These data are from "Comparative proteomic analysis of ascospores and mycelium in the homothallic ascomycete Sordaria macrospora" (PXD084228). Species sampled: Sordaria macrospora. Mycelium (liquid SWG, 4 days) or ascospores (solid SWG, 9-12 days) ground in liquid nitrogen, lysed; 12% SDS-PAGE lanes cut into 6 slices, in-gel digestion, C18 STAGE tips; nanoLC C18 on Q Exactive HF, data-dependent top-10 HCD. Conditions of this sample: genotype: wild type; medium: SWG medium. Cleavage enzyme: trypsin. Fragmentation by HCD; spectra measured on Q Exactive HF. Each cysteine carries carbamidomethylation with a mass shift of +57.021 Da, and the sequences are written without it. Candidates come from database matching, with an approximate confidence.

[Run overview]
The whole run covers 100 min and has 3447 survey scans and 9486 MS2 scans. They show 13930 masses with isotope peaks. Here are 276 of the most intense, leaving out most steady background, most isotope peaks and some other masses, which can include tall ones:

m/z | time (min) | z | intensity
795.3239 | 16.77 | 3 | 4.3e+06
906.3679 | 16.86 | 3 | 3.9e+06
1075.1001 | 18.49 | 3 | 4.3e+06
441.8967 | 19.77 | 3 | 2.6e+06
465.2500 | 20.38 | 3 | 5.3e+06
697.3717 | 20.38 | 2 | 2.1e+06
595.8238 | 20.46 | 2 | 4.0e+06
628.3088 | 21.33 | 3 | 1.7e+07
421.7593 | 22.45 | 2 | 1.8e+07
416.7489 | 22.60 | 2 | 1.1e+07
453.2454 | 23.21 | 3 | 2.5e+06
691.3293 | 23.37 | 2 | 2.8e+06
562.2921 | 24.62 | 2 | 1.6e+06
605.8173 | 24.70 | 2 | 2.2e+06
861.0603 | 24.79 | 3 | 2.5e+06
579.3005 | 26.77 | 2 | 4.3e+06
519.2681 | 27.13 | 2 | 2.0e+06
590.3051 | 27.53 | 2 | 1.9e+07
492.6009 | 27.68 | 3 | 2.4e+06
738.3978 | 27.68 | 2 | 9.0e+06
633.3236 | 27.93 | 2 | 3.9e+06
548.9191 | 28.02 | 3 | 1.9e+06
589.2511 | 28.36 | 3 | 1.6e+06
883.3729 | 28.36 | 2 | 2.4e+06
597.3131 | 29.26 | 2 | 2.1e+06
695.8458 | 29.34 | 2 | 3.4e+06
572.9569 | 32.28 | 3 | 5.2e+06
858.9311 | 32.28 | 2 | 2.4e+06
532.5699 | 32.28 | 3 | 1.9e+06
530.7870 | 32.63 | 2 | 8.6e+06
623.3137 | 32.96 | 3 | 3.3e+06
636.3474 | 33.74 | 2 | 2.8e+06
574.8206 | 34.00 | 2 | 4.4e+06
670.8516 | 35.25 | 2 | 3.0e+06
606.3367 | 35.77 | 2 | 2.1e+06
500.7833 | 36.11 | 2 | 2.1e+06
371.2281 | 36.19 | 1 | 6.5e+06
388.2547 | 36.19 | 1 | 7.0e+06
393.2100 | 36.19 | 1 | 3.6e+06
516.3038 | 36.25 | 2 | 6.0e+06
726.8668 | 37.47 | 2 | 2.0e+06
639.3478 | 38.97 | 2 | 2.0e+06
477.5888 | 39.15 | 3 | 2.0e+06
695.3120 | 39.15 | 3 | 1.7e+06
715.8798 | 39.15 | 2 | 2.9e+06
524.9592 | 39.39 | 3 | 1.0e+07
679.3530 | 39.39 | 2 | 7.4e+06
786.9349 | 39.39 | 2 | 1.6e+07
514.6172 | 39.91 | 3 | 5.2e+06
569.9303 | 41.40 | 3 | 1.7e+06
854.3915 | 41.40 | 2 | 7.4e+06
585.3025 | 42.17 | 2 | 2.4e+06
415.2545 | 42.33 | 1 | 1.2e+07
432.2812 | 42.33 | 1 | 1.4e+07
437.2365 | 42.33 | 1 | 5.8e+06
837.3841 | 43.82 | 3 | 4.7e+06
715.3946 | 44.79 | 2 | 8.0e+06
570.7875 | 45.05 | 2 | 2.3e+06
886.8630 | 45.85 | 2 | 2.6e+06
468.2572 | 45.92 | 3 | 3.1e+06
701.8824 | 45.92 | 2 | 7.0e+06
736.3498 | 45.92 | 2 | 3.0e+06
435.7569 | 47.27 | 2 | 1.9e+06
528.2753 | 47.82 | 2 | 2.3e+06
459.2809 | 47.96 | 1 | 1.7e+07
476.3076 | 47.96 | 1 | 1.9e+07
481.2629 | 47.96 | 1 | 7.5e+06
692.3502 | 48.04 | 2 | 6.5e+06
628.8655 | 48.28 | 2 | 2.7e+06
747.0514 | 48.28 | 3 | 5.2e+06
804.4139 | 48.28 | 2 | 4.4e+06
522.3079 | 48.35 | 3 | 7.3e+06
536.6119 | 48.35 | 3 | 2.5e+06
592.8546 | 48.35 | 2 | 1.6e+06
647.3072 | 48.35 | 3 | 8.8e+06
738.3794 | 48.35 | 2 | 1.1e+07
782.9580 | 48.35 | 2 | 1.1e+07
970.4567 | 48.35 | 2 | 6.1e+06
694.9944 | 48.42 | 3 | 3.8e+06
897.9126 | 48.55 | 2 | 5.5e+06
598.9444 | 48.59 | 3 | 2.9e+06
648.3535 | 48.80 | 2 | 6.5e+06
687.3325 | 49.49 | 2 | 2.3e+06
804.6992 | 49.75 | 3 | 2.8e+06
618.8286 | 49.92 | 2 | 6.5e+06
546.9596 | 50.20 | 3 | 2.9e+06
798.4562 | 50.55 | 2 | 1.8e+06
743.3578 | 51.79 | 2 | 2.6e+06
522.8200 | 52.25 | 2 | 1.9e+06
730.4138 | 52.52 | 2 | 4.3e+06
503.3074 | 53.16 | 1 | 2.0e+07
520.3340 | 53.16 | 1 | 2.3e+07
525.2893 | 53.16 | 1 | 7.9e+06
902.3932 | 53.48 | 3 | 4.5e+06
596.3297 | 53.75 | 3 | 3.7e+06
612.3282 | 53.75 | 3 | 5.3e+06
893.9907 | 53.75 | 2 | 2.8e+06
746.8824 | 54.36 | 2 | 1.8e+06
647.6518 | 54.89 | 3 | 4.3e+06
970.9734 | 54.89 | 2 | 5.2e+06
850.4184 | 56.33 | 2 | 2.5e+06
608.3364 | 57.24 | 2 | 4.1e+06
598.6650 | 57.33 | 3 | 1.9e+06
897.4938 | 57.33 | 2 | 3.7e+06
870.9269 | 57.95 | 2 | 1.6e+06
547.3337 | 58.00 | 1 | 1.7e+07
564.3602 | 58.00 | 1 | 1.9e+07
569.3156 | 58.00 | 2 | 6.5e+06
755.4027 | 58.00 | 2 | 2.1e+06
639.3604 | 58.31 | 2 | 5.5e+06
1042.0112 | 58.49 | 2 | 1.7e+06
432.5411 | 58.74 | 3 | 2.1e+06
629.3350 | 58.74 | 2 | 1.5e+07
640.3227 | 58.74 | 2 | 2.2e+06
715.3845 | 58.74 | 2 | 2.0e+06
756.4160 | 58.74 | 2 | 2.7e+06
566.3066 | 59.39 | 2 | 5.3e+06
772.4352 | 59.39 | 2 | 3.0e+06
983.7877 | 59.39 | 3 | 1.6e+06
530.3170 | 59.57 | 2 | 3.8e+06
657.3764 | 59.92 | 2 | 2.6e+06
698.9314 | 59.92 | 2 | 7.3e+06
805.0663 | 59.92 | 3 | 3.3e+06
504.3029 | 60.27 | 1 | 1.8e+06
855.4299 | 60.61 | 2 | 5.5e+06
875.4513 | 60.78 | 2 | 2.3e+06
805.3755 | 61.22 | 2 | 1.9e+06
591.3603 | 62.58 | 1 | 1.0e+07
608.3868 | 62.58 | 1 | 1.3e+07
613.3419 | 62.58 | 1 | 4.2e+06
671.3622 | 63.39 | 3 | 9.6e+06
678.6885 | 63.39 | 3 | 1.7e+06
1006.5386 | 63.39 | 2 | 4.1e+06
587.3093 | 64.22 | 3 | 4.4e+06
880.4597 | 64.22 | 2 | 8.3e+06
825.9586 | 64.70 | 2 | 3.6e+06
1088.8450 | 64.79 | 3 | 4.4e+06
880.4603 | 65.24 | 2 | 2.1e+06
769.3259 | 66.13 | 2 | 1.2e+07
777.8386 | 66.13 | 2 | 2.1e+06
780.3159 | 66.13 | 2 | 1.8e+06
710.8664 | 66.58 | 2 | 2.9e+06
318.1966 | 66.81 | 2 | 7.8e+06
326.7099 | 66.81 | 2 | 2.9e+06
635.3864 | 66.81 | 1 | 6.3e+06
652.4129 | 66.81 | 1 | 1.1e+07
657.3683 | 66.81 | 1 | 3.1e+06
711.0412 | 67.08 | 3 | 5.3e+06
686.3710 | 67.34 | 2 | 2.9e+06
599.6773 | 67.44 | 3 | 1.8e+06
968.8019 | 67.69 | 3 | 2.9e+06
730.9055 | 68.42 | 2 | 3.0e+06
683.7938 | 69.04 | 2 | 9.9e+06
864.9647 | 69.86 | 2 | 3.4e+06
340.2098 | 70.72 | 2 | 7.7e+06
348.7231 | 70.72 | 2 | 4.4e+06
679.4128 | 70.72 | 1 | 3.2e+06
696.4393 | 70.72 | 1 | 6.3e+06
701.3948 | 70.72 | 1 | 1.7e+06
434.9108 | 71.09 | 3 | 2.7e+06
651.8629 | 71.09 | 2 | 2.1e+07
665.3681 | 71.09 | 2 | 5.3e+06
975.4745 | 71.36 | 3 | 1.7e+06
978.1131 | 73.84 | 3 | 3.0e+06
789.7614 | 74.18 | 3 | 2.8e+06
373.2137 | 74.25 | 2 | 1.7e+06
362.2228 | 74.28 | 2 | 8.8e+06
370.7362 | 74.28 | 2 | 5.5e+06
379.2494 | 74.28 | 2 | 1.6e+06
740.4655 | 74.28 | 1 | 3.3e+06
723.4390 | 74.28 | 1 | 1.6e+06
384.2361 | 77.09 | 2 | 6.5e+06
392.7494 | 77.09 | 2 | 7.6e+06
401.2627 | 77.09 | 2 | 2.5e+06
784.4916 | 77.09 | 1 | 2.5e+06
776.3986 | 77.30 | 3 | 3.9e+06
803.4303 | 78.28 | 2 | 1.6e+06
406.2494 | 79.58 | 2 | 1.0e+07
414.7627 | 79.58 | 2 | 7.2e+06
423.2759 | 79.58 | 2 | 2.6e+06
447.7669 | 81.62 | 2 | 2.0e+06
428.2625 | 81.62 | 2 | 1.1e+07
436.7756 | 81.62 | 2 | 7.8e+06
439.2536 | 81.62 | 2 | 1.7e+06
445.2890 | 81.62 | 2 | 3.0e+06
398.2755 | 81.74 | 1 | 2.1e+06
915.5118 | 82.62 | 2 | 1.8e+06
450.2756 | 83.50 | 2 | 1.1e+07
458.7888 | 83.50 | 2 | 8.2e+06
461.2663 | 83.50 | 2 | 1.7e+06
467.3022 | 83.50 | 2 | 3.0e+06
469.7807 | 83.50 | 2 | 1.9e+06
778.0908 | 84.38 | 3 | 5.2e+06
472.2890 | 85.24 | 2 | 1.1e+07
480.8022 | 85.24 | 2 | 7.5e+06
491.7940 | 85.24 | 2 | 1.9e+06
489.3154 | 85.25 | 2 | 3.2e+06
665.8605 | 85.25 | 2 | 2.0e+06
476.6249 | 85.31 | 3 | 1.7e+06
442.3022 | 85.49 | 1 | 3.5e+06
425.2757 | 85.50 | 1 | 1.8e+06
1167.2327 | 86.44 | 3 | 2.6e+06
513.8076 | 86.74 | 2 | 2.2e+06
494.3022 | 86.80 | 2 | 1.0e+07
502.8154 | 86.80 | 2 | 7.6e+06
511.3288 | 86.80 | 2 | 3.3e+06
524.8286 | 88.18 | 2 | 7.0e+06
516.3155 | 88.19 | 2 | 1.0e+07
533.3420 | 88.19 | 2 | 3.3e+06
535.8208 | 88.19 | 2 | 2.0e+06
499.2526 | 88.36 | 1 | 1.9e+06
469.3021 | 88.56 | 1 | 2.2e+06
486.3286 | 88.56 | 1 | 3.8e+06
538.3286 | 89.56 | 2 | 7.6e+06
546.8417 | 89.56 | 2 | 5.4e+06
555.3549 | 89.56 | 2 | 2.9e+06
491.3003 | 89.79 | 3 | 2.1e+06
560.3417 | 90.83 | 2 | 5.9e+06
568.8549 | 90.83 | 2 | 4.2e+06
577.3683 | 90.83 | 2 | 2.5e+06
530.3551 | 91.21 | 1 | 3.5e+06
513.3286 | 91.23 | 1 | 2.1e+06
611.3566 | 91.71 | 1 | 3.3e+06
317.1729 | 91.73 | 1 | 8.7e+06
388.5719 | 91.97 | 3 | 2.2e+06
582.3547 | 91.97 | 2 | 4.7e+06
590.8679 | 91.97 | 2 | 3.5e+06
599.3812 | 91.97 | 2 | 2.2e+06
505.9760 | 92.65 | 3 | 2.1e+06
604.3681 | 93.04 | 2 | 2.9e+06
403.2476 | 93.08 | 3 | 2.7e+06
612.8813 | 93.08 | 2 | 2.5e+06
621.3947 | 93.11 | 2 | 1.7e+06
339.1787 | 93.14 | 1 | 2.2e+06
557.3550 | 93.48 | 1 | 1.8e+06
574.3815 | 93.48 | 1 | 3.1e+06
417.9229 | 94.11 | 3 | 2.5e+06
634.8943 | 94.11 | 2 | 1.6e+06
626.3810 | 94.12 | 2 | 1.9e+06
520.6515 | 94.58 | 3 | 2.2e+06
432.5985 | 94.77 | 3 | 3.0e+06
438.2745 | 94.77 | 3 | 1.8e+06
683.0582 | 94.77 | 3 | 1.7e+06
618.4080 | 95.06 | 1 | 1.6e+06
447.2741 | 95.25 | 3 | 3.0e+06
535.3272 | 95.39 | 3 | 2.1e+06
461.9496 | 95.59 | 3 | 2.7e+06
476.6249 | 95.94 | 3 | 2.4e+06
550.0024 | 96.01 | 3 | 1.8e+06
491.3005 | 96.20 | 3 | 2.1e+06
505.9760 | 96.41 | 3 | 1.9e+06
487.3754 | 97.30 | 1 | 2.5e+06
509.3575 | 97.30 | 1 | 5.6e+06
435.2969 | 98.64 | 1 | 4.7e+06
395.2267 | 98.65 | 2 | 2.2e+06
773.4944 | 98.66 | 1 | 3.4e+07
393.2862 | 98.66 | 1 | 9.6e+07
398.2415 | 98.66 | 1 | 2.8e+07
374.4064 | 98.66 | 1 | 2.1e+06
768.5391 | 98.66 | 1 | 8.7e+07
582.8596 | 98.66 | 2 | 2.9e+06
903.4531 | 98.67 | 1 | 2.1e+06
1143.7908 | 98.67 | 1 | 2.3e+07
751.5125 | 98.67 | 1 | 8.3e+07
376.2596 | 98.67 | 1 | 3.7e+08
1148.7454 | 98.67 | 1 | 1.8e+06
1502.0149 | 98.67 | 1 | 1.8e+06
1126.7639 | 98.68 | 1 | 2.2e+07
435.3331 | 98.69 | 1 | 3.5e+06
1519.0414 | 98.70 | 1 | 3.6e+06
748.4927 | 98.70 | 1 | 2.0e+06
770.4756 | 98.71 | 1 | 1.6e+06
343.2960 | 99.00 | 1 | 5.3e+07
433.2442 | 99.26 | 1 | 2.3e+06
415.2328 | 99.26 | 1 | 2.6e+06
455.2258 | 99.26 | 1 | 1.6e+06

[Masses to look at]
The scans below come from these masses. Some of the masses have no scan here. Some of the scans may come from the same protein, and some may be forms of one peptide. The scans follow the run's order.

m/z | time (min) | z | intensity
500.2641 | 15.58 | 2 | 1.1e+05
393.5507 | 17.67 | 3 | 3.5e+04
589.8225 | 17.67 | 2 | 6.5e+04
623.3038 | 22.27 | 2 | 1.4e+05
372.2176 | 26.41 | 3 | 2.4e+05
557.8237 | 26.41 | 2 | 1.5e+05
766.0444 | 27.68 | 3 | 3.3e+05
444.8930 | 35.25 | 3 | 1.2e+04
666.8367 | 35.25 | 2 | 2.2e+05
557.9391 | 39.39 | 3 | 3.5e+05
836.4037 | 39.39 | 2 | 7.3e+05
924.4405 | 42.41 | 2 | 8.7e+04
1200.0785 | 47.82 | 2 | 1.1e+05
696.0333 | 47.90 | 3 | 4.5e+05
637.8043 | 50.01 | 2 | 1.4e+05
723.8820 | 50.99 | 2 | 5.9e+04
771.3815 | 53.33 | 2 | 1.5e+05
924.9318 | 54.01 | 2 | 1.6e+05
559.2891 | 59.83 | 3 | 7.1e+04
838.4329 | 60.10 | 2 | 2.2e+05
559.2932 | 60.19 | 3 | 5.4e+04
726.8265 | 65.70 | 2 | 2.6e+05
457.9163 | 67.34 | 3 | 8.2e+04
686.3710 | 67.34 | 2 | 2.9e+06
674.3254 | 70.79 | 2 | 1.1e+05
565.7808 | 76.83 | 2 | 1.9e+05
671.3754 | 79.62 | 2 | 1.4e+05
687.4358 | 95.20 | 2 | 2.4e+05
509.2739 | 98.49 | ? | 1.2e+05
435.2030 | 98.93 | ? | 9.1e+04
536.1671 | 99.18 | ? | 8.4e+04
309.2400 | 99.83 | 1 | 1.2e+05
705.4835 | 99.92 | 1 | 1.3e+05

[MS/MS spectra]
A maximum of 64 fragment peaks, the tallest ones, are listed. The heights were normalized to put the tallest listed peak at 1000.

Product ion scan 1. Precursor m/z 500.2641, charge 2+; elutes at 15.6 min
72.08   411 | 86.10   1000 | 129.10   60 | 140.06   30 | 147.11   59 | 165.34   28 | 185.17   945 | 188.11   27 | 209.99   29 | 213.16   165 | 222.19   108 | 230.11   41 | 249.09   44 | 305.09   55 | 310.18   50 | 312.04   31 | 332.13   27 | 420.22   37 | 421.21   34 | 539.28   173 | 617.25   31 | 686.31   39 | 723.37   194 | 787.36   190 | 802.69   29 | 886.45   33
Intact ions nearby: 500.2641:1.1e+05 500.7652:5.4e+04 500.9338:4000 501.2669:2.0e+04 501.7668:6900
Matched peaks: 147.11 is y1 +K, 310.18 is y2 +Y, 539.28 is y4 +TQ, 686.31 is y5 +M(+15.99), 787.36 is y6 +T, 213.16 is b2 +LV, 129.10 is y1-H2O, 420.22 is y3-H2O, 421.21 is y3-NH3, 723.37 is y6-CH4SO, 185.17 is a2, 230.11 is int TQ, 249.09 is int TM(+15.99), 72.08 is immonium V, 86.10 is immonium L/I
Leading candidate: LVTM(+15.99)TQYK
How sure: 99%
Lower-ranked matches: n/a
Protein: 2,3-bisphosphoglycerate-independent phosphoglycerate mutase (SMACR_03693, A0A8S9A4J1)

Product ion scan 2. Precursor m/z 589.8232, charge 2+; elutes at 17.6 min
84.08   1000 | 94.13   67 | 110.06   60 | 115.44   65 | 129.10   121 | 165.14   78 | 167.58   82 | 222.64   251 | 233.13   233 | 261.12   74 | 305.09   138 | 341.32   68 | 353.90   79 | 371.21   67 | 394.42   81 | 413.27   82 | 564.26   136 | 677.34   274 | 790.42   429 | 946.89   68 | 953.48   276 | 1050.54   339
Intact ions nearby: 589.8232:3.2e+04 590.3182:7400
Matched peaks: 564.26 is y4, 677.34 is y5 +I, 790.42 is y6 +L, 953.48 is y7 +Y, 1050.54 is y8 +P, 371.21 is b3-H2O, 84.08 is immonium K-NH3
Leading candidate: KPYLITQCR
How sure: 99%
Lower-ranked matches: n/a
Protein: Acetyl-CoA hydrolase (SMACR_09176, A0A8S8ZFY2)

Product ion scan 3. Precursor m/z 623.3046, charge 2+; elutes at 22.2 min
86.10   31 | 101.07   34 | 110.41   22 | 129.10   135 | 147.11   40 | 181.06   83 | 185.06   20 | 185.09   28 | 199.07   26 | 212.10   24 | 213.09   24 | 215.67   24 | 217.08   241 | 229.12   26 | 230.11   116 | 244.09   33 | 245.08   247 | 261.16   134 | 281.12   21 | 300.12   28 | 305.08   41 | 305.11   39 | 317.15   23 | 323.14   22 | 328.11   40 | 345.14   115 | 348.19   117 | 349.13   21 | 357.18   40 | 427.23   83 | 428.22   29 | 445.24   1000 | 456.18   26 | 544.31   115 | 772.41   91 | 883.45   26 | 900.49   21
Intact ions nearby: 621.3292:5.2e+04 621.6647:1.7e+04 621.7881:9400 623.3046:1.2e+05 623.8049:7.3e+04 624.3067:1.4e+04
Matched peaks: 147.11 is y1 +K, 261.16 is y2 +N, 348.19 is y3 +S, 445.24 is y4 +P, 544.31 is y5 +V, 245.08 is b2 +DE, 129.10 is y1-H2O, 427.23 is y4-H2O, 428.22 is y4-NH3, 883.45 is y8-NH3, 328.11 is b3-H2O, 456.18 is b4-H2O, 217.08 is a2, 185.09 is int PS, 212.10 is int TQ-H2O, 230.11 is int TQ, 244.09 is int QD, 345.14 is int TQD, 357.18 is int QDL, 86.10 is immonium L/I, 101.07 is immonium Q
Leading candidate: DETQDLVPSNK
How sure: 99%
Lower-ranked matches: n/a
Protein: 2,3-bisphosphoglycerate-independent phosphoglycerate mutase (SMACR_03693, A0A8S9A4J1)

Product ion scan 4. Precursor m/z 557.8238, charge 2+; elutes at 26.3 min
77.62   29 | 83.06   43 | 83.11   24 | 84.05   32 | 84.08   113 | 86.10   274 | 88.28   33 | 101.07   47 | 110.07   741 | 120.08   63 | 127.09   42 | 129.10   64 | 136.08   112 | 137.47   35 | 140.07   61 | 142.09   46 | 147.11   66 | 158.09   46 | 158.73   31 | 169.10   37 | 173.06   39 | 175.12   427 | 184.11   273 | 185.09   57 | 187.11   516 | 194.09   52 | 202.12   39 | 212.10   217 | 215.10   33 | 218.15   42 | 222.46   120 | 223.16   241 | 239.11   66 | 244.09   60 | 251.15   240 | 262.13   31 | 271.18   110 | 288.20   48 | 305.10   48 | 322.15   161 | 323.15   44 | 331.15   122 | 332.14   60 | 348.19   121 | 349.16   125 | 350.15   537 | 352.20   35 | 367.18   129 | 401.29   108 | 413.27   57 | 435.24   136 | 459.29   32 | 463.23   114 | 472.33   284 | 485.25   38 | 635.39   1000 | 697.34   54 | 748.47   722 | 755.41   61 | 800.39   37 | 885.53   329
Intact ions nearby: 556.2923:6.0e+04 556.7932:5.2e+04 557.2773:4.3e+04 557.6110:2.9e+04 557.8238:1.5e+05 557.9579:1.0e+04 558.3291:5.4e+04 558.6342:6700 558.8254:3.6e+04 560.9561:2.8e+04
Matched peaks: 175.12 is y1 +R, 288.20 is y2 +L, 401.29 is y3 +L, 472.33 is y4 +A, 635.39 is y5 +Y, 748.47 is y6 +L, 885.53 is y7 +H, 367.18 is b3 +QTH, 158.09 is y1-NH3, 271.18 is y2-NH3, 212.10 is b2-H2O, 349.16 is b3-H2O, 350.15 is b3-NH3, 463.23 is b4-NH3, 697.34 is b6-NH3, 101.07 is a1, 202.12 is a2, 223.16 is int HL-CO, 239.11 is int TH, 251.15 is int HL, 348.19 is int LYA, 485.25 is int HLYA, 84.05 is immonium Q-NH3, 86.10 is immonium L/I, 110.07 is immonium H, 136.08 is immonium Y
Leading candidate: QTHLYALLR
How sure: 99%
Lower-ranked matches: n/a
Protein: 2,3-bisphosphoglycerate-independent phosphoglycerate mutase (SMACR_03693, A0A8S9A4J1)

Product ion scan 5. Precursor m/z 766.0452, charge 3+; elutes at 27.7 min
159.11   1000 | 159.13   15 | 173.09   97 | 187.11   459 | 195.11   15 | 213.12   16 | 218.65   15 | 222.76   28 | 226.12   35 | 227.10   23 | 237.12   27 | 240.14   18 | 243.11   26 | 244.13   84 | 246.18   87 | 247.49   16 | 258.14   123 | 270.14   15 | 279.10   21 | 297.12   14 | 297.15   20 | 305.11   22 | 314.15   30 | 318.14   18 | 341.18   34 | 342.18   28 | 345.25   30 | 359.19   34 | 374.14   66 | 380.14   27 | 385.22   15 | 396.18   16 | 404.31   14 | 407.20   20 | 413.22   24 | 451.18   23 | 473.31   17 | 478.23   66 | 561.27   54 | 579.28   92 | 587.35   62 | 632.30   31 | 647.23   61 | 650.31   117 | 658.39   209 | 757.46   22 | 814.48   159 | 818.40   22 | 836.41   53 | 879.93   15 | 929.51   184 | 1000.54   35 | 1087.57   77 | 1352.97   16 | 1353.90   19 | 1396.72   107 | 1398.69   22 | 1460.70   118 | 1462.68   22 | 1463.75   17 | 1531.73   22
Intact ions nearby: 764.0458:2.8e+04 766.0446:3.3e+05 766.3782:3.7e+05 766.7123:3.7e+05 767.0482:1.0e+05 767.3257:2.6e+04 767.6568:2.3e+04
Matched peaks: 246.18 is y2 +VK, 345.25 is y3 +V, 473.31 is y4 +Q, 587.35 is y5 +N, 658.39 is y6 +A, 757.46 is y7 +V, 814.48 is y8 +G, 929.51 is y9 +D, 1000.54 is y10 +A, 1087.57 is y11 +S, 1460.70 is y14 +PEM(+15.99), 1531.73 is y15 +A, 187.11 is b2 +SV, 258.14 is b3 +A, 359.19 is b4 +T, 836.41 is b8, 1396.72 is y14-CH4SO, 240.14 is b3-H2O, 341.18 is b4-H2O, 818.40 is b8-H2O, 159.11 is a2, 173.09 is int AT, 227.10 is int PE, 243.11 is int NQ, 244.13 is int DK, 279.10 is int YD, 314.15 is int ANQ, 342.18 is int NQV, 374.14 is int PEM(+15.99), 380.14 is int TYD, 407.20 is int YDK, 451.18 is int ATYD, 478.23 is int YDKA, 647.23 is int PEM(+15.99)SAD
Leading candidate: SVATYDKAPEM(+15.99)SADGVANQVVK
How sure: 99%
Lower-ranked matches: n/a
Protein: 2,3-bisphosphoglycerate-independent phosphoglycerate mutase (SMACR_03693, A0A8S9A4J1)

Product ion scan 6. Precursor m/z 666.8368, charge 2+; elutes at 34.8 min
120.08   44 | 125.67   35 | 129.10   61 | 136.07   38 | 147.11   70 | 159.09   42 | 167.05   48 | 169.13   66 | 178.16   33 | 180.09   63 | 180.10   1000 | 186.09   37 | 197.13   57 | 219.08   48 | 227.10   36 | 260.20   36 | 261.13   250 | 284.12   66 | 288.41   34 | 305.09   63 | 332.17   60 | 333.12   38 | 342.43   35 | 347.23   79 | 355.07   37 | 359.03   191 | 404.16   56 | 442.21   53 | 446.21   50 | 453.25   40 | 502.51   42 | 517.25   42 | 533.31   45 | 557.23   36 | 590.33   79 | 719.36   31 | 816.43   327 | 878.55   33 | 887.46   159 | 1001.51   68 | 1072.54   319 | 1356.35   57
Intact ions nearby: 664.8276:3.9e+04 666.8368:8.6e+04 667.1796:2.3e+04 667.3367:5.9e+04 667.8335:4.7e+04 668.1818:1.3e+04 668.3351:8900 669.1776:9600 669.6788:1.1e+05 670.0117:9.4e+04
Matched peaks: 147.11 is y1 +K, 260.20 is y2 +L, 347.23 is y3 +S, 533.31 is y4 +W, 590.33 is y5 +G, 719.36 is y6 +E, 816.43 is y7 +P, 887.46 is y8 +A, 1001.51 is y9 +N, 1072.54 is y10 +A, 261.13 is b2 +IM(+15.99), 332.17 is b3 +A, 446.21 is b4 +N, 517.25 is b5 +A, 129.10 is y1-H2O, 197.13 is b2-CH4SO, 186.09 is int AN, 219.08 is int M(+15.99)A, 227.10 is int PE, 284.12 is int PEG, 333.12 is int M(+15.99)AN, 404.16 is int M(+15.99)ANA, 557.23 is int PEGWS, 159.09 is immonium W
Leading candidate: IM(+15.99)ANAPEGWSLK
How sure: 99%
Lower-ranked matches: n/a
Protein: 2,3-bisphosphoglycerate-independent phosphoglycerate mutase (SMACR_03693, A0A8S9A4J1)

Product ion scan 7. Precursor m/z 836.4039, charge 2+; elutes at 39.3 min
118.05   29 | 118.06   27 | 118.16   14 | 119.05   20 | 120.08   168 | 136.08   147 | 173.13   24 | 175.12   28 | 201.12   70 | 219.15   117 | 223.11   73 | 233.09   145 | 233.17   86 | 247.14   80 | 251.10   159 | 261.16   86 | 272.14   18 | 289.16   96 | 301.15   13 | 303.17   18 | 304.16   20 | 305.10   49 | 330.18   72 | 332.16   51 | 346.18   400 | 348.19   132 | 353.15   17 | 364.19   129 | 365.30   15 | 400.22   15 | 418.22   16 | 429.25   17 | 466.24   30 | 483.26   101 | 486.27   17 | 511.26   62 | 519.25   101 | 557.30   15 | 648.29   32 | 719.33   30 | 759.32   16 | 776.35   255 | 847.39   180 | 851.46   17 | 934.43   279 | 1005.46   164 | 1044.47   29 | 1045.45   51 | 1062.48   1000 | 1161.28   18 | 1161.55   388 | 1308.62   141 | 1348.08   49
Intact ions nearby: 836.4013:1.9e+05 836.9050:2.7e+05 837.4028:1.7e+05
Matched peaks: 175.12 is y1 +R, 289.16 is y2 +N, 519.25 is y4 +TE, 648.29 is y5 +E, 719.33 is y6 +A, 776.35 is y7 +G, 847.39 is y8 +A, 934.43 is y9 +S, 1005.46 is y10 +A, 1062.48 is y11 +G, 1161.55 is y12 +V, 1308.62 is y13 +F, 251.10 is b2 +YS, 364.19 is b3 +L, 511.26 is b4 +F, 272.14 is y2-NH3, 759.32 is y7-NH3, 1044.47 is y11-H2O, 1045.45 is y11-NH3, 233.09 is b2-H2O, 346.18 is b3-H2O, 223.11 is a2, 483.26 is a4, 173.13 is int SL-CO, 201.12 is int SL, 219.15 is int FV-CO, 233.17 is int LF-CO, 247.14 is int FV, 261.16 is int LF, 304.16 is int FVG, 330.18 is int SLF-H2O, 348.19 is int SLF, 120.08 is immonium F, 136.08 is immonium Y
Leading candidate: YSLFVGASAGAETENR
How sure: 99%
Lower-ranked matches: n/a
Protein: Acetyl-CoA hydrolase (SMACR_09176, A0A8S8ZFY2)

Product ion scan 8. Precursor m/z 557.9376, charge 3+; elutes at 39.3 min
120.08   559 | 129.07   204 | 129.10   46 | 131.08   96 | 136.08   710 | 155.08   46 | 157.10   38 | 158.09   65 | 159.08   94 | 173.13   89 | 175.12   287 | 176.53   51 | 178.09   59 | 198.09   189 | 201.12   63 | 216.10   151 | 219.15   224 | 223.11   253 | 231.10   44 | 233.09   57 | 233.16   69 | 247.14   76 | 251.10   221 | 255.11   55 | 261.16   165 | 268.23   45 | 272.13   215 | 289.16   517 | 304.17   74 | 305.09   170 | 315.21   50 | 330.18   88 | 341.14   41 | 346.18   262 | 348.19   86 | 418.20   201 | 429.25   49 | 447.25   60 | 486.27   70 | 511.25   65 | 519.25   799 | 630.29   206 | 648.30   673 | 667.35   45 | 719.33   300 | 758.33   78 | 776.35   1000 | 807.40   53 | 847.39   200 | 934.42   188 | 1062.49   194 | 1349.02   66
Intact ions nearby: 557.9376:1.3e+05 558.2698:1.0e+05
The same neutral mass as scan 7, in a different charge state and at about the same time. Recurring here: that scan's y2, y4, y5, y6, y7, y8, y9 and y11.
Matched peaks: 175.12 is y1 +R, 289.16 is y2 +N, 418.20 is y3 +E, 519.25 is y4 +T, 648.30 is y5 +E, 719.33 is y6 +A, 776.35 is y7 +G, 847.39 is y8 +A, 934.42 is y9 +S, 1062.49 is y11 +GA, 251.10 is b2 +YS, 511.25 is b4 +LF, 667.35 is b6 +VG, 158.09 is y1-NH3, 272.13 is y2-NH3, 630.29 is y5-H2O, 758.33 is y7-H2O, 233.09 is b2-H2O, 346.18 is b3-H2O, 807.40 is b8-H2O, 223.11 is a2, 129.07 is int GA, 129.10 is int VG-CO, 131.08 is int AS-CO, 157.10 is int VG, 159.08 is int AS, 173.13 is int SL-CO, 198.09 is int GAS-H2O, 201.12 is int SL, 216.10 is int GAS, 219.15 is int FV-CO, 231.10 is int ET, 233.16 is int LF-CO, 247.14 is int FV, 261.16 is int LF, 304.17 is int FVG, 330.18 is int SLF-H2O, 348.19 is int SLF, 120.08 is immonium F, 136.08 is immonium Y
Leading candidate: YSLFVGASAGAETENR
How sure: 99%
Lower-ranked matches: n/a
Protein: Acetyl-CoA hydrolase (SMACR_09176, A0A8S8ZFY2)

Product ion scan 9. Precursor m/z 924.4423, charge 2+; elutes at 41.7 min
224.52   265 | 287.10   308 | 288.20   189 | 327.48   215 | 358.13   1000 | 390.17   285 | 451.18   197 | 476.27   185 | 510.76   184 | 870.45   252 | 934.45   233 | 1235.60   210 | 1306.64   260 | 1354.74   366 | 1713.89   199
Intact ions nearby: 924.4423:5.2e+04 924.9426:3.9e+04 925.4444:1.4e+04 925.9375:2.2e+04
Matched peaks: 476.27 is y4, 934.45 is y8, 1235.60 is y11 +AET, 1306.64 is y12 +A, 287.10 is b3 +NGD, 358.13 is b4 +A
Leading candidate: NGDAIAAAETPVM(+15.99)DELSK
How sure: 90%
Lower-ranked matches: n/a
Protein: 2,3-bisphosphoglycerate-independent phosphoglycerate mutase (SMACR_03693, A0A8S9A4J1)

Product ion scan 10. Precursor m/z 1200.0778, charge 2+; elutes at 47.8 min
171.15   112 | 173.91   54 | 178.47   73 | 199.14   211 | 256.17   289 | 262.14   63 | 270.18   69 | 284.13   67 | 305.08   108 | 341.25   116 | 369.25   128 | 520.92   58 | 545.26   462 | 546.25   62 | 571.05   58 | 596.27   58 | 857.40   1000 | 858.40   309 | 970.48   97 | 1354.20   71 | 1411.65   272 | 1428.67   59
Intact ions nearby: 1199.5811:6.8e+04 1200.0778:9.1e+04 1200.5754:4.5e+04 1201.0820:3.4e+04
Matched peaks: 262.14 is y2 +DK, 545.26 is y5 +PAD, 857.40 is y8 +PNT, 970.48 is y9 +L, 199.14 is b2 +VV, 256.17 is b3 +G, 369.25 is b4 +I, 1428.67 is b13, 171.15 is a2, 341.25 is a4, 270.18 is int VGI, 284.13 is int PAD, 596.27 is int PNTPAD
Leading candidate: VVGIIECDTPDQTLPNTPADDK at M+1
How sure: 90%
Lower-ranked matches: n/a
Protein: Acetyl-CoA hydrolase (SMACR_09176, A0A8S8ZFY2)

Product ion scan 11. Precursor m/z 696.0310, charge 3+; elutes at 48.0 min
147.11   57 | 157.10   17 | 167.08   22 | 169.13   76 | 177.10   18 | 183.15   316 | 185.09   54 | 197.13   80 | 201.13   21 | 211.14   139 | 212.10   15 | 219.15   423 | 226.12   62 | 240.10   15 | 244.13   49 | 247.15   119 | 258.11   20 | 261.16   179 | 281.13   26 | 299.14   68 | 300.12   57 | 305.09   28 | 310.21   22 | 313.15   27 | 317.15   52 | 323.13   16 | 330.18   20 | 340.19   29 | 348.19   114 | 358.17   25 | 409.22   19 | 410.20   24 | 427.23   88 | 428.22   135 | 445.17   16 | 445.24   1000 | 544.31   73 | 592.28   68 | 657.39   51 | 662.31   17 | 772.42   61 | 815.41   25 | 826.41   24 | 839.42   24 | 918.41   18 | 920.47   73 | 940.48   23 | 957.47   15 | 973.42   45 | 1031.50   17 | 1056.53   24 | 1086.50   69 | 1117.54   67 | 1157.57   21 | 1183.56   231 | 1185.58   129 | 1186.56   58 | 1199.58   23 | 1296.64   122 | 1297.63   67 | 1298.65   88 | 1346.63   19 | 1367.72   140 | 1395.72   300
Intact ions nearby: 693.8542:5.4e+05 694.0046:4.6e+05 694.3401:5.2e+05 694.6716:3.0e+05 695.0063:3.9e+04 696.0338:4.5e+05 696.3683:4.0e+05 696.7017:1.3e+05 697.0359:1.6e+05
Against scan 3, this peptide measures about 840.48 Da heavier. Shared peaks include that scan's y1, y2, y3, y4 and y5.
Matched peaks: 147.11 is y1 +K, 261.16 is y2 +N, 348.19 is y3 +S, 445.24 is y4 +P, 544.31 is y5 +V, 657.39 is y6 +L, 772.42 is y7 +D, 815.41 is y14(2+), 920.47 is y16(2+) +PL, 247.15 is b2 +VF, 244.13 is y2-NH3, 330.18 is y3-H2O, 427.23 is y4-H2O, 428.22 is y4-NH3, 1296.64 is b11-H2O, 1297.63 is b11-NH3, 219.15 is a2, 157.10 is int PS-CO, 167.08 is int PS-H2O, 169.13 is int VP-CO, 183.15 is int PL-CO, 185.09 is int PS, 197.13 is int VP, 211.14 is int PL, 281.13 is int PSN-H2O, 299.14 is int PSN, 310.21 is int LVP
Leading candidate: VFPLEVRDETQDLVPSNK
How sure: 99%
Lower-ranked matches: n/a
Protein: 2,3-bisphosphoglycerate-independent phosphoglycerate mutase (SMACR_03693, A0A8S9A4J1)

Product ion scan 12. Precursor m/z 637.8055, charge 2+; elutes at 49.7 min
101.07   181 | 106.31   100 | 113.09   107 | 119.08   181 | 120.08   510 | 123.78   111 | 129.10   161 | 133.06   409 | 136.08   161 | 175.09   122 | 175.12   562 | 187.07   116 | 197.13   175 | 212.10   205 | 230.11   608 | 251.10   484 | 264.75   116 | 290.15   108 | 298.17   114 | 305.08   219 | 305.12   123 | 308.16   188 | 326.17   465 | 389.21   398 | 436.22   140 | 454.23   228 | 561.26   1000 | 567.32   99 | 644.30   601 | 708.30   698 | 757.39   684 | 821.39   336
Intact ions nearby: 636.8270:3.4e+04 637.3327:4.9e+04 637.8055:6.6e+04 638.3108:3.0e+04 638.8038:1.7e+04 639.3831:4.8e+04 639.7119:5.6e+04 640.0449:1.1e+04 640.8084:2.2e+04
Matched peaks: 175.12 is y1 +R, 290.15 is y2 +D, 389.21 is y3 +V, 561.26 is y5 +GD, 708.30 is y6 +M(+15.99), 821.39 is y7 +L, 326.17 is b3 +(-17.03)-QIT, 454.23 is b4 +Q, 567.32 is b5 +L, 644.30 is y6-CH4SO, 757.39 is y7-CH4SO, 308.16 is b3-H2O, 436.22 is b4-H2O, 197.13 is a2, 298.17 is a3, 212.10 is int TQ-H2O, 230.11 is int TQ, 101.07 is immonium Q
Leading candidate: (-17.03)-QITQLM(+15.99)GDVDR
How sure: 99%
Lower-ranked matches: n/a
Protein: 2,3-bisphosphoglycerate-independent phosphoglycerate mutase (SMACR_03693, A0A8S9A4J1)

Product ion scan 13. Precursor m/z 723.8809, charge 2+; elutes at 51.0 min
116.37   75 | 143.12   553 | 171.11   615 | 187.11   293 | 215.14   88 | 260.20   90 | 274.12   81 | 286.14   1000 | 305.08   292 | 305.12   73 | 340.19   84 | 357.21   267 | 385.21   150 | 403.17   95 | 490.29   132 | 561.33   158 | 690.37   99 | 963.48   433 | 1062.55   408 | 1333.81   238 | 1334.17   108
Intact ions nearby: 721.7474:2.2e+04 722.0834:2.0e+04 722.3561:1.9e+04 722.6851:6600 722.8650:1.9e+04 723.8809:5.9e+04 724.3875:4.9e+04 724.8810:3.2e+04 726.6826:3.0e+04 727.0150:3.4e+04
Matched peaks: 260.20 is y2 +IK, 490.29 is y4 +TE, 561.33 is y5 +A, 690.37 is y6 +E, 963.48 is y8 +CI, 1062.55 is y9 +V, 171.11 is b2 +GL, 286.14 is b3 +D, 385.21 is b4 +V, 143.12 is a2, 357.21 is a4
Leading candidate: GLDVVCIEATEIK
How sure: 99%
Lower-ranked matches: n/a
Protein: Acetyl-CoA hydrolase (SMACR_09176, A0A8S8ZFY2)

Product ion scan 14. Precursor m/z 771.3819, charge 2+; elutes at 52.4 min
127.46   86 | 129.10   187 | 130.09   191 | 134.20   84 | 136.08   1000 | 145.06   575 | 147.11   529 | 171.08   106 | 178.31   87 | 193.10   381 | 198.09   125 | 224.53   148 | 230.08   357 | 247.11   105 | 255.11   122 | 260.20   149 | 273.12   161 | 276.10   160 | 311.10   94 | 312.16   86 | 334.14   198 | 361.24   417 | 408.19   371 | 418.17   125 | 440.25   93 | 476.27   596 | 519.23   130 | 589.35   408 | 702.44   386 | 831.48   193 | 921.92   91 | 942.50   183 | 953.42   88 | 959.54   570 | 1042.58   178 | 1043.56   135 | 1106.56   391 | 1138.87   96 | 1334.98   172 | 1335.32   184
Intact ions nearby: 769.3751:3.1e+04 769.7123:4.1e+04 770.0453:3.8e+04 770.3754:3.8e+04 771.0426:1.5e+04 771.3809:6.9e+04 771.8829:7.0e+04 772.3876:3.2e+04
Matched peaks: 147.11 is y1 +K, 260.20 is y2 +I, 361.24 is y3 +T, 476.27 is y4 +D, 589.35 is y5 +L, 702.44 is y6 +L, 831.48 is y7 +E, 959.54 is y8 +Q, 1106.56 is y9 +M(+15.99), 145.06 is b2 +SG, 273.12 is b4 +AG, 129.10 is y1-H2O, 130.09 is y1-NH3, 942.50 is y8-NH3, 1042.58 is y9-CH4SO, 198.09 is b3-H2O, 255.11 is b4-H2O, 418.17 is b5-H2O, 276.10 is int M(+15.99)Q, 311.10 is int YM(+15.99), 136.08 is immonium Y
Leading candidate: SGAGYM(+15.99)QELLDTIK
How sure: 99%
Lower-ranked matches: n/a
Protein: 2,3-bisphosphoglycerate-independent phosphoglycerate mutase (SMACR_03693, A0A8S9A4J1)

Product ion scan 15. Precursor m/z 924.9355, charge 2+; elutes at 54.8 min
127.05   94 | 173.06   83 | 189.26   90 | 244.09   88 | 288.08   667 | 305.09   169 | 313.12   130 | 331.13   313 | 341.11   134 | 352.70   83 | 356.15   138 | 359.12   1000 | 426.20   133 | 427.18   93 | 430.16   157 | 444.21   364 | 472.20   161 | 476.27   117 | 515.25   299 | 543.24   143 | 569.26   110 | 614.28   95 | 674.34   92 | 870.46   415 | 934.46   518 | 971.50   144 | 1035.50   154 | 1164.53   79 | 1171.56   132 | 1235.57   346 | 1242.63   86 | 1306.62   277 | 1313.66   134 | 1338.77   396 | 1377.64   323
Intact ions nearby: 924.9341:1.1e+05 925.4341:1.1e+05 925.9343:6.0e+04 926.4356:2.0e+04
Compared with scan 9, the neutral mass is about 0.99 Da heavier. Shared peaks include that scan's y4, y8 and y12. Shifted by that mass: that scan's b3 to 288.08, b4 to 359.12.
Matched peaks: 476.27 is y4, 934.46 is y8, 1035.50 is y9 +T, 1164.53 is y10 +E, 1235.57 is y11 +A, 1306.62 is y12 +A, 1377.64 is y13 +A, 173.06 is b2 +N(+0.98)G, 288.08 is b3 +D, 359.12 is b4 +A, 472.20 is b5 +I, 543.24 is b6 +A, 614.28 is b7 +A, 870.46 is y8-CH4SO, 971.50 is y9-CH4SO, 1242.63 is y12-CH4SO, 1313.66 is y13-CH4SO, 341.11 is b4-H2O, 331.13 is a4, 444.21 is a5, 515.25 is a6, 244.09 is int GDA
Leading candidate: N(+0.98)GDAIAAAETPVM(+15.99)DELSK
How sure: 98%
Lower-ranked matches: n/a
Protein: 2,3-bisphosphoglycerate-independent phosphoglycerate mutase (SMACR_03693, A0A8S9A4J1)

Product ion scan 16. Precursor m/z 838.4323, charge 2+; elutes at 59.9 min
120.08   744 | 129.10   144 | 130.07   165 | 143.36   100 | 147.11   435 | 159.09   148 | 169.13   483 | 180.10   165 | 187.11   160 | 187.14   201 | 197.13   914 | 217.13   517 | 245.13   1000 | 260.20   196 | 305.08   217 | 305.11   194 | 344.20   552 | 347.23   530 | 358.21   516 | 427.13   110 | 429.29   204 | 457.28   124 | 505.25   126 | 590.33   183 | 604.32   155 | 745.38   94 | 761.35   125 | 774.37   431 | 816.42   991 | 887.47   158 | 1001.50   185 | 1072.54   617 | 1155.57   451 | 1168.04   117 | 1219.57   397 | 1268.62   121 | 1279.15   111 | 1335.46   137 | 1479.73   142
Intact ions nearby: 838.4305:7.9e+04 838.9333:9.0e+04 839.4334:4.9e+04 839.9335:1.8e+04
Against scan 6, the neutral mass is about 343.19 Da heavier. Shared peaks include scan 6's y1, y2, y3, y5, y7, y8, y9 and y10. Shifted by that mass: that scan's b2 to 604.32 (b5 here).
Matched peaks: 147.11 is y1 +K, 260.20 is y2 +L, 347.23 is y3 +S, 590.33 is y5 +GW, 816.42 is y7 +PE, 887.47 is y8 +A, 1001.50 is y9 +N, 1072.54 is y10 +A, 1219.57 is y11 +M(+15.99), 1479.73 is y13 +FI, 197.13 is b2 +VP, 344.20 is b3 +F, 457.28 is b4 +I, 604.32 is b5 +M(+15.99), 129.10 is y1-H2O, 1155.57 is y11-CH4SO, 169.13 is a2, 429.29 is a4, 217.13 is int PF-CO, 245.13 is int PF, 358.21 is int PFI, 505.25 is int PFIM(+15.99), 120.08 is immonium F, 159.09 is immonium W
Leading candidate: VPFIM(+15.99)ANAPEGWSLK
How sure: 99%
Lower-ranked matches: n/a
Protein: 2,3-bisphosphoglycerate-independent phosphoglycerate mutase (SMACR_03693, A0A8S9A4J1)

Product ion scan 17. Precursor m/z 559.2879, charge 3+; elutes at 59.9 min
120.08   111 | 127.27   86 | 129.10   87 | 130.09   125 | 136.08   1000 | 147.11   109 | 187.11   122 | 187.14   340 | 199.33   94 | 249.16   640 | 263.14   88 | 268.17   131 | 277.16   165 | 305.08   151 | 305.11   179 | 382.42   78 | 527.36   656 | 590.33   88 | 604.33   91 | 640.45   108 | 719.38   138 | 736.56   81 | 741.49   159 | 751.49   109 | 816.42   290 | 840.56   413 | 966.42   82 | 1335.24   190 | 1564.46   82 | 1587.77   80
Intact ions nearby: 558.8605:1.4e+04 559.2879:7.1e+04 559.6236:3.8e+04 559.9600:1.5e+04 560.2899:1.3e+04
The same neutral mass as scan 16, at another charge and at about the same time. Shared peaks include scan 16's b5, y1, y5 and y7.
Matched peaks: 147.11 is y1 +K, 590.33 is y5, 719.38 is y6 +E, 816.42 is y7 +P, 604.33 is b5, 129.10 is y1-H2O, 130.09 is y1-NH3, 120.08 is immonium F
Leading candidate: VPFIM(+15.99)ANAPEGWSLK
How sure: 90%
Lower-ranked matches: n/a
Protein: 2,3-bisphosphoglycerate-independent phosphoglycerate mutase (SMACR_03693, A0A8S9A4J1)

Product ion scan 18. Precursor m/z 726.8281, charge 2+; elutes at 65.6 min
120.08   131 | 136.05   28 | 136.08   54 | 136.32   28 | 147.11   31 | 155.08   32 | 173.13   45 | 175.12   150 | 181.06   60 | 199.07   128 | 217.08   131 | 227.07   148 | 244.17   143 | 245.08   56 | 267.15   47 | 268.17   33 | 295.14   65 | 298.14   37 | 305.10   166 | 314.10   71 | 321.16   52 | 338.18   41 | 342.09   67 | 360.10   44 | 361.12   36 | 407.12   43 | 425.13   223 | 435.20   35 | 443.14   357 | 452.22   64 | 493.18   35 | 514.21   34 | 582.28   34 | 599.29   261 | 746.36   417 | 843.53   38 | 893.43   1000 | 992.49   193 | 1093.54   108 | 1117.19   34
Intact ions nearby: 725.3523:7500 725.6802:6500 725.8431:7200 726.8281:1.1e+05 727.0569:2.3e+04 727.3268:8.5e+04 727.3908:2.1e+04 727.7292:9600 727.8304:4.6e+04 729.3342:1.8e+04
Matched peaks: 175.12 is y1 +R, 338.18 is y2 +Y, 452.22 is y3 +N, 599.29 is y4 +F, 746.36 is y5 +F, 893.43 is y6 +F, 992.49 is y7 +V, 1093.54 is y8 +T, 245.08 is b2 +ED, 360.10 is b3 +D, 321.16 is y2-NH3, 435.20 is y3-NH3, 582.28 is y4-NH3, 227.07 is b2-H2O, 342.09 is b3-H2O, 443.14 is b4-H2O, 217.08 is a2, 267.15 is int FF-CO, 295.14 is int FF, 120.08 is immonium F, 136.08 is immonium Y
Leading candidate: EDDTVFFFNYR
How sure: 99%
Lower-ranked matches: n/a
Protein: 2,3-bisphosphoglycerate-independent phosphoglycerate mutase (SMACR_03693, A0A8S9A4J1)

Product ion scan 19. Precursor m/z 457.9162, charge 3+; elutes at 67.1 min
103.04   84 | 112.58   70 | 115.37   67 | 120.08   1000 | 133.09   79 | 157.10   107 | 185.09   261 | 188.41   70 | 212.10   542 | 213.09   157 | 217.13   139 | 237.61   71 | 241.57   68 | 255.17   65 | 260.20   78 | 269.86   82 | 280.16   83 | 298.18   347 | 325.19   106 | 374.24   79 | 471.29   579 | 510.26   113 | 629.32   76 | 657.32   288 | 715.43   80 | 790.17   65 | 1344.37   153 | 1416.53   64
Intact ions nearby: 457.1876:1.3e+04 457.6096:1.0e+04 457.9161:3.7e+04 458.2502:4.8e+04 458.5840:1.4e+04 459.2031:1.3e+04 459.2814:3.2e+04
Matched peaks: 260.20 is y2 +IK, 374.24 is y3 +N, 471.29 is y4 +P, 185.09 is b2 +SP, 298.18 is b3 +L, 510.26 is b5 +PD, 657.32 is b6 +F, 280.16 is b3-H2O, 157.10 is a2, 629.32 is a6, 212.10 is int PN, 213.09 is int PD, 325.19 is int PNI, 120.08 is immonium F
Leading candidate: SPLPDFPFPNIK
How sure: 99%
Lower-ranked matches: n/a
Protein: 2,3-bisphosphoglycerate-independent phosphoglycerate mutase (SMACR_03693, A0A8S9A4J1)

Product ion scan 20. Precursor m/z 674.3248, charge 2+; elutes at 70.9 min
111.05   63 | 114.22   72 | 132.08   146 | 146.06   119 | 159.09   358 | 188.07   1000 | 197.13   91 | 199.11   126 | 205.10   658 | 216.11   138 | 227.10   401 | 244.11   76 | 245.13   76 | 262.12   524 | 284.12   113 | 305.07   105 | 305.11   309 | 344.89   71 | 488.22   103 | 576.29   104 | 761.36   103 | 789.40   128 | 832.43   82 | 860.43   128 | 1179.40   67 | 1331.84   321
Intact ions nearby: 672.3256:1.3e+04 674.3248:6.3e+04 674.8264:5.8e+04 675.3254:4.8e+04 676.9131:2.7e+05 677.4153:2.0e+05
Compared with scan 16, this peptide measures about 328.22 Da lighter. Shared peaks include that scan's b2. Moved by the same mass: scan 16's y5 to 262.12 (y2 here), y7 to 488.22 (y4 here).
Matched peaks: 205.10 is y1 +W, 262.12 is y2 +G, 488.22 is y4 +PE, 197.13 is b2 +VP, 789.40 is b7, 860.43 is b8 +A, 244.11 is y2-H2O, 284.12 is int PEG, 576.29 is int PFIM(+15.99)A, 159.09 is immonium W
Leading candidate: VPFIM(+15.99)ANAPEGW
How sure: 90%
Lower-ranked matches: n/a
Protein: 2,3-bisphosphoglycerate-independent phosphoglycerate mutase (SMACR_03693, A0A8S9A4J1)

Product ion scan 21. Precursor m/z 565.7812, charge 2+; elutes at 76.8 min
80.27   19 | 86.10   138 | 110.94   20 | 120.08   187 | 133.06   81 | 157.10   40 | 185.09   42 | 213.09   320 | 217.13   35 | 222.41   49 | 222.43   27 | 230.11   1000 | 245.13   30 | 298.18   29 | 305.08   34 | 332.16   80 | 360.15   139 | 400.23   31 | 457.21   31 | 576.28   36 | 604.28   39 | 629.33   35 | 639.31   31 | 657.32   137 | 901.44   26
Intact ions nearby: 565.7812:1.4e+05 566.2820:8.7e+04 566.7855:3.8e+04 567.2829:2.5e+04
Compared with scan 19, this peptide measures about 241.18 Da lighter. The peaks in common include that scan's b2, b3 and b6. Moved by the same mass: scan 19's y3 to 133.06 (y1 here), y4 to 230.11 (y2 here).
Matched peaks: 133.06 is y1 +N, 230.11 is y2 +P, 185.09 is b2 +SP, 298.18 is b3 +L, 657.32 is b6 +PDF, 901.44 is b8 +PF, 213.09 is y2-NH3, 360.15 is y3-NH3, 457.21 is y4-NH3, 604.28 is y5-NH3, 639.31 is b6-H2O, 157.10 is a2, 629.33 is a6, 217.13 is int FP-CO, 245.13 is int FP, 86.10 is immonium L/I, 120.08 is immonium F
Leading candidate: SPLPDFPFPN
How sure: 99%
Lower-ranked matches: n/a
Protein: 2,3-bisphosphoglycerate-independent phosphoglycerate mutase (SMACR_03693, A0A8S9A4J1)

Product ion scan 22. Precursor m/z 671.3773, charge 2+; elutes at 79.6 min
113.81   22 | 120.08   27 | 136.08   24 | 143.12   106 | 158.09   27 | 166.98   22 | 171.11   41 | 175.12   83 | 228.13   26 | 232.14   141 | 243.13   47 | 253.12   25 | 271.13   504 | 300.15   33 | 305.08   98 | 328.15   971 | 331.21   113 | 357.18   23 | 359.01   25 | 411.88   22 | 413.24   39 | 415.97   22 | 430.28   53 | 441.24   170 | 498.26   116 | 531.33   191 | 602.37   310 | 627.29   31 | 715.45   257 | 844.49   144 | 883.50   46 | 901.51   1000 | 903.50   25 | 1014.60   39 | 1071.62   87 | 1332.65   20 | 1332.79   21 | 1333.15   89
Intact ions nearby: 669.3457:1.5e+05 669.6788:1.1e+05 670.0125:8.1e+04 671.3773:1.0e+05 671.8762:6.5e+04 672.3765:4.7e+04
Matched peaks: 175.12 is y1 +R, 232.14 is y2 +G, 331.21 is y3 +V, 430.28 is y4 +V, 531.33 is y5 +T, 602.37 is y6 +A, 715.45 is y7 +L, 844.49 is y8 +E, 901.51 is y9 +G, 1014.60 is y10 +I, 1071.62 is y11 +G, 271.13 is b2 +(+27.99)-EI, 328.15 is b3 +G, 441.24 is b4 +I, 498.26 is b5 +G, 158.09 is y1-NH3, 883.50 is y9-H2O, 253.12 is b2-H2O, 243.13 is a2, 300.15 is a3, 413.24 is a4, 143.12 is int IG-CO, 171.11 is int IG, 228.13 is int GIG, 357.18 is int GIGE
Leading candidate: (+27.99)-EIGIGELATVVGR
How sure: 90%
Lower-ranked matches: n/a
Protein: 2,3-bisphosphoglycerate-independent phosphoglycerate mutase (SMACR_03693, A0A8S9A4J1)

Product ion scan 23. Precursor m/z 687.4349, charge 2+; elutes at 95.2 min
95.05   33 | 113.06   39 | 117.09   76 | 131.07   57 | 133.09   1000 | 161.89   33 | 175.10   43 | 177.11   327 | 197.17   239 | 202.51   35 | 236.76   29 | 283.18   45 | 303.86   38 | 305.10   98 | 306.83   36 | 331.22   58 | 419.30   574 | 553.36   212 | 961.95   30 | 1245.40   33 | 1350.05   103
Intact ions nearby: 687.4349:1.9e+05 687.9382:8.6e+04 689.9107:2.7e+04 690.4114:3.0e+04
Matched peaks: none made
Leading candidate: unidentified

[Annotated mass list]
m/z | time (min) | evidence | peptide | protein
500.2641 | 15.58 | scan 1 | LVTM(+15.99)TQYK | 2,3-bisphosphoglycerate-independent phosphoglycerate mutase (A0A8S9A4J1)
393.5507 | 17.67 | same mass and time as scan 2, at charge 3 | KPYLITQCR | Acetyl-CoA hydrolase (A0A8S8ZFY2)
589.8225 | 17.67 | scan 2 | KPYLITQCR | Acetyl-CoA hydrolase (A0A8S8ZFY2)
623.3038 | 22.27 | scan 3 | DETQDLVPSNK | 2,3-bisphosphoglycerate-independent phosphoglycerate mutase (A0A8S9A4J1)
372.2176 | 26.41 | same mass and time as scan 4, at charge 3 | QTHLYALLR | 2,3-bisphosphoglycerate-independent phosphoglycerate mutase (A0A8S9A4J1)
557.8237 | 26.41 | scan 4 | QTHLYALLR | 2,3-bisphosphoglycerate-independent phosphoglycerate mutase (A0A8S9A4J1)
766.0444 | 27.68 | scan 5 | SVATYDKAPEM(+15.99)SADGVANQVVK | 2,3-bisphosphoglycerate-independent phosphoglycerate mutase (A0A8S9A4J1)
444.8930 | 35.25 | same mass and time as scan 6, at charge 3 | IM(+15.99)ANAPEGWSLK | 2,3-bisphosphoglycerate-independent phosphoglycerate mutase (A0A8S9A4J1)
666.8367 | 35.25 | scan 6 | IM(+15.99)ANAPEGWSLK | 2,3-bisphosphoglycerate-independent phosphoglycerate mutase (A0A8S9A4J1)
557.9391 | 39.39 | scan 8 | YSLFVGASAGAETENR | Acetyl-CoA hydrolase (A0A8S8ZFY2)
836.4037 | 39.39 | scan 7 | YSLFVGASAGAETENR | Acetyl-CoA hydrolase (A0A8S8ZFY2)
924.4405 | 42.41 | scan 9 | NGDAIAAAETPVM(+15.99)DELSK | 2,3-bisphosphoglycerate-independent phosphoglycerate mutase (A0A8S9A4J1)
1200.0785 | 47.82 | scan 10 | VVGIIECDTPDQTLPNTPADDK at M+1 | Acetyl-CoA hydrolase (A0A8S8ZFY2)
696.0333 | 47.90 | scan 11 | VFPLEVRDETQDLVPSNK | 2,3-bisphosphoglycerate-independent phosphoglycerate mutase (A0A8S9A4J1)
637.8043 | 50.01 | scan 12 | (-17.03)-QITQLM(+15.99)GDVDR | 2,3-bisphosphoglycerate-independent phosphoglycerate mutase (A0A8S9A4J1)
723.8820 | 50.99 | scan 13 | GLDVVCIEATEIK | Acetyl-CoA hydrolase (A0A8S8ZFY2)
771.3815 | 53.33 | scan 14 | SGAGYM(+15.99)QELLDTIK | 2,3-bisphosphoglycerate-independent phosphoglycerate mutase (A0A8S9A4J1)
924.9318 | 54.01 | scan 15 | N(+0.98)GDAIAAAETPVM(+15.99)DELSK | 2,3-bisphosphoglycerate-independent phosphoglycerate mutase (A0A8S9A4J1)
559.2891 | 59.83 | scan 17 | VPFIM(+15.99)ANAPEGWSLK | 2,3-bisphosphoglycerate-independent phosphoglycerate mutase (A0A8S9A4J1)
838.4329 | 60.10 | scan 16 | VPFIM(+15.99)ANAPEGWSLK | 2,3-bisphosphoglycerate-independent phosphoglycerate mutase (A0A8S9A4J1)
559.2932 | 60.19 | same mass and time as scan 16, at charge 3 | VPFIM(+15.99)ANAPEGWSLK | 2,3-bisphosphoglycerate-independent phosphoglycerate mutase (A0A8S9A4J1)
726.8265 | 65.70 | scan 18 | EDDTVFFFNYR | 2,3-bisphosphoglycerate-independent phosphoglycerate mutase (A0A8S9A4J1)
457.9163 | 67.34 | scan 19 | SPLPDFPFPNIK | 2,3-bisphosphoglycerate-independent phosphoglycerate mutase (A0A8S9A4J1)
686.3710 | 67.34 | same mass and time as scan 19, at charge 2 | SPLPDFPFPNIK | 2,3-bisphosphoglycerate-independent phosphoglycerate mutase (A0A8S9A4J1)
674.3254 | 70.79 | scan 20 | VPFIM(+15.99)ANAPEGW | 2,3-bisphosphoglycerate-independent phosphoglycerate mutase (A0A8S9A4J1)
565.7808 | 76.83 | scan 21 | SPLPDFPFPN | 2,3-bisphosphoglycerate-independent phosphoglycerate mutase (A0A8S9A4J1)
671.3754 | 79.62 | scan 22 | (+27.99)-EIGIGELATVVGR | 2,3-bisphosphoglycerate-independent phosphoglycerate mutase (A0A8S9A4J1)
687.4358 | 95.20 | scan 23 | not assigned | -
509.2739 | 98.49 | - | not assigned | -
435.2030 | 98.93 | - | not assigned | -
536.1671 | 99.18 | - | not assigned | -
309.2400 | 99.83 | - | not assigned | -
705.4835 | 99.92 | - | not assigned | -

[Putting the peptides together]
- Scans 1, 3, 4, 5, 6, 9, 11, 12, 14, 15, 16, 17, 18, 19, 20, 21 and 22: 15 peptides of 2,3-bisphosphoglycerate-independent phosphoglycerate mutase (SMACR_03693, A0A8S9A4J1). These scans cover residues 25-42, 131-139, 164-190, 252-262, 268-298, 350-389 and 471-485 of its 519 residues.
- Scans 2, 7, 8, 10 and 13: 4 peptides of Acetyl-CoA hydrolase (SMACR_09176, A0A8S8ZFY2). These scans cover residues 72-87, 143-155, 206-214 and 229-250 of its 526 residues.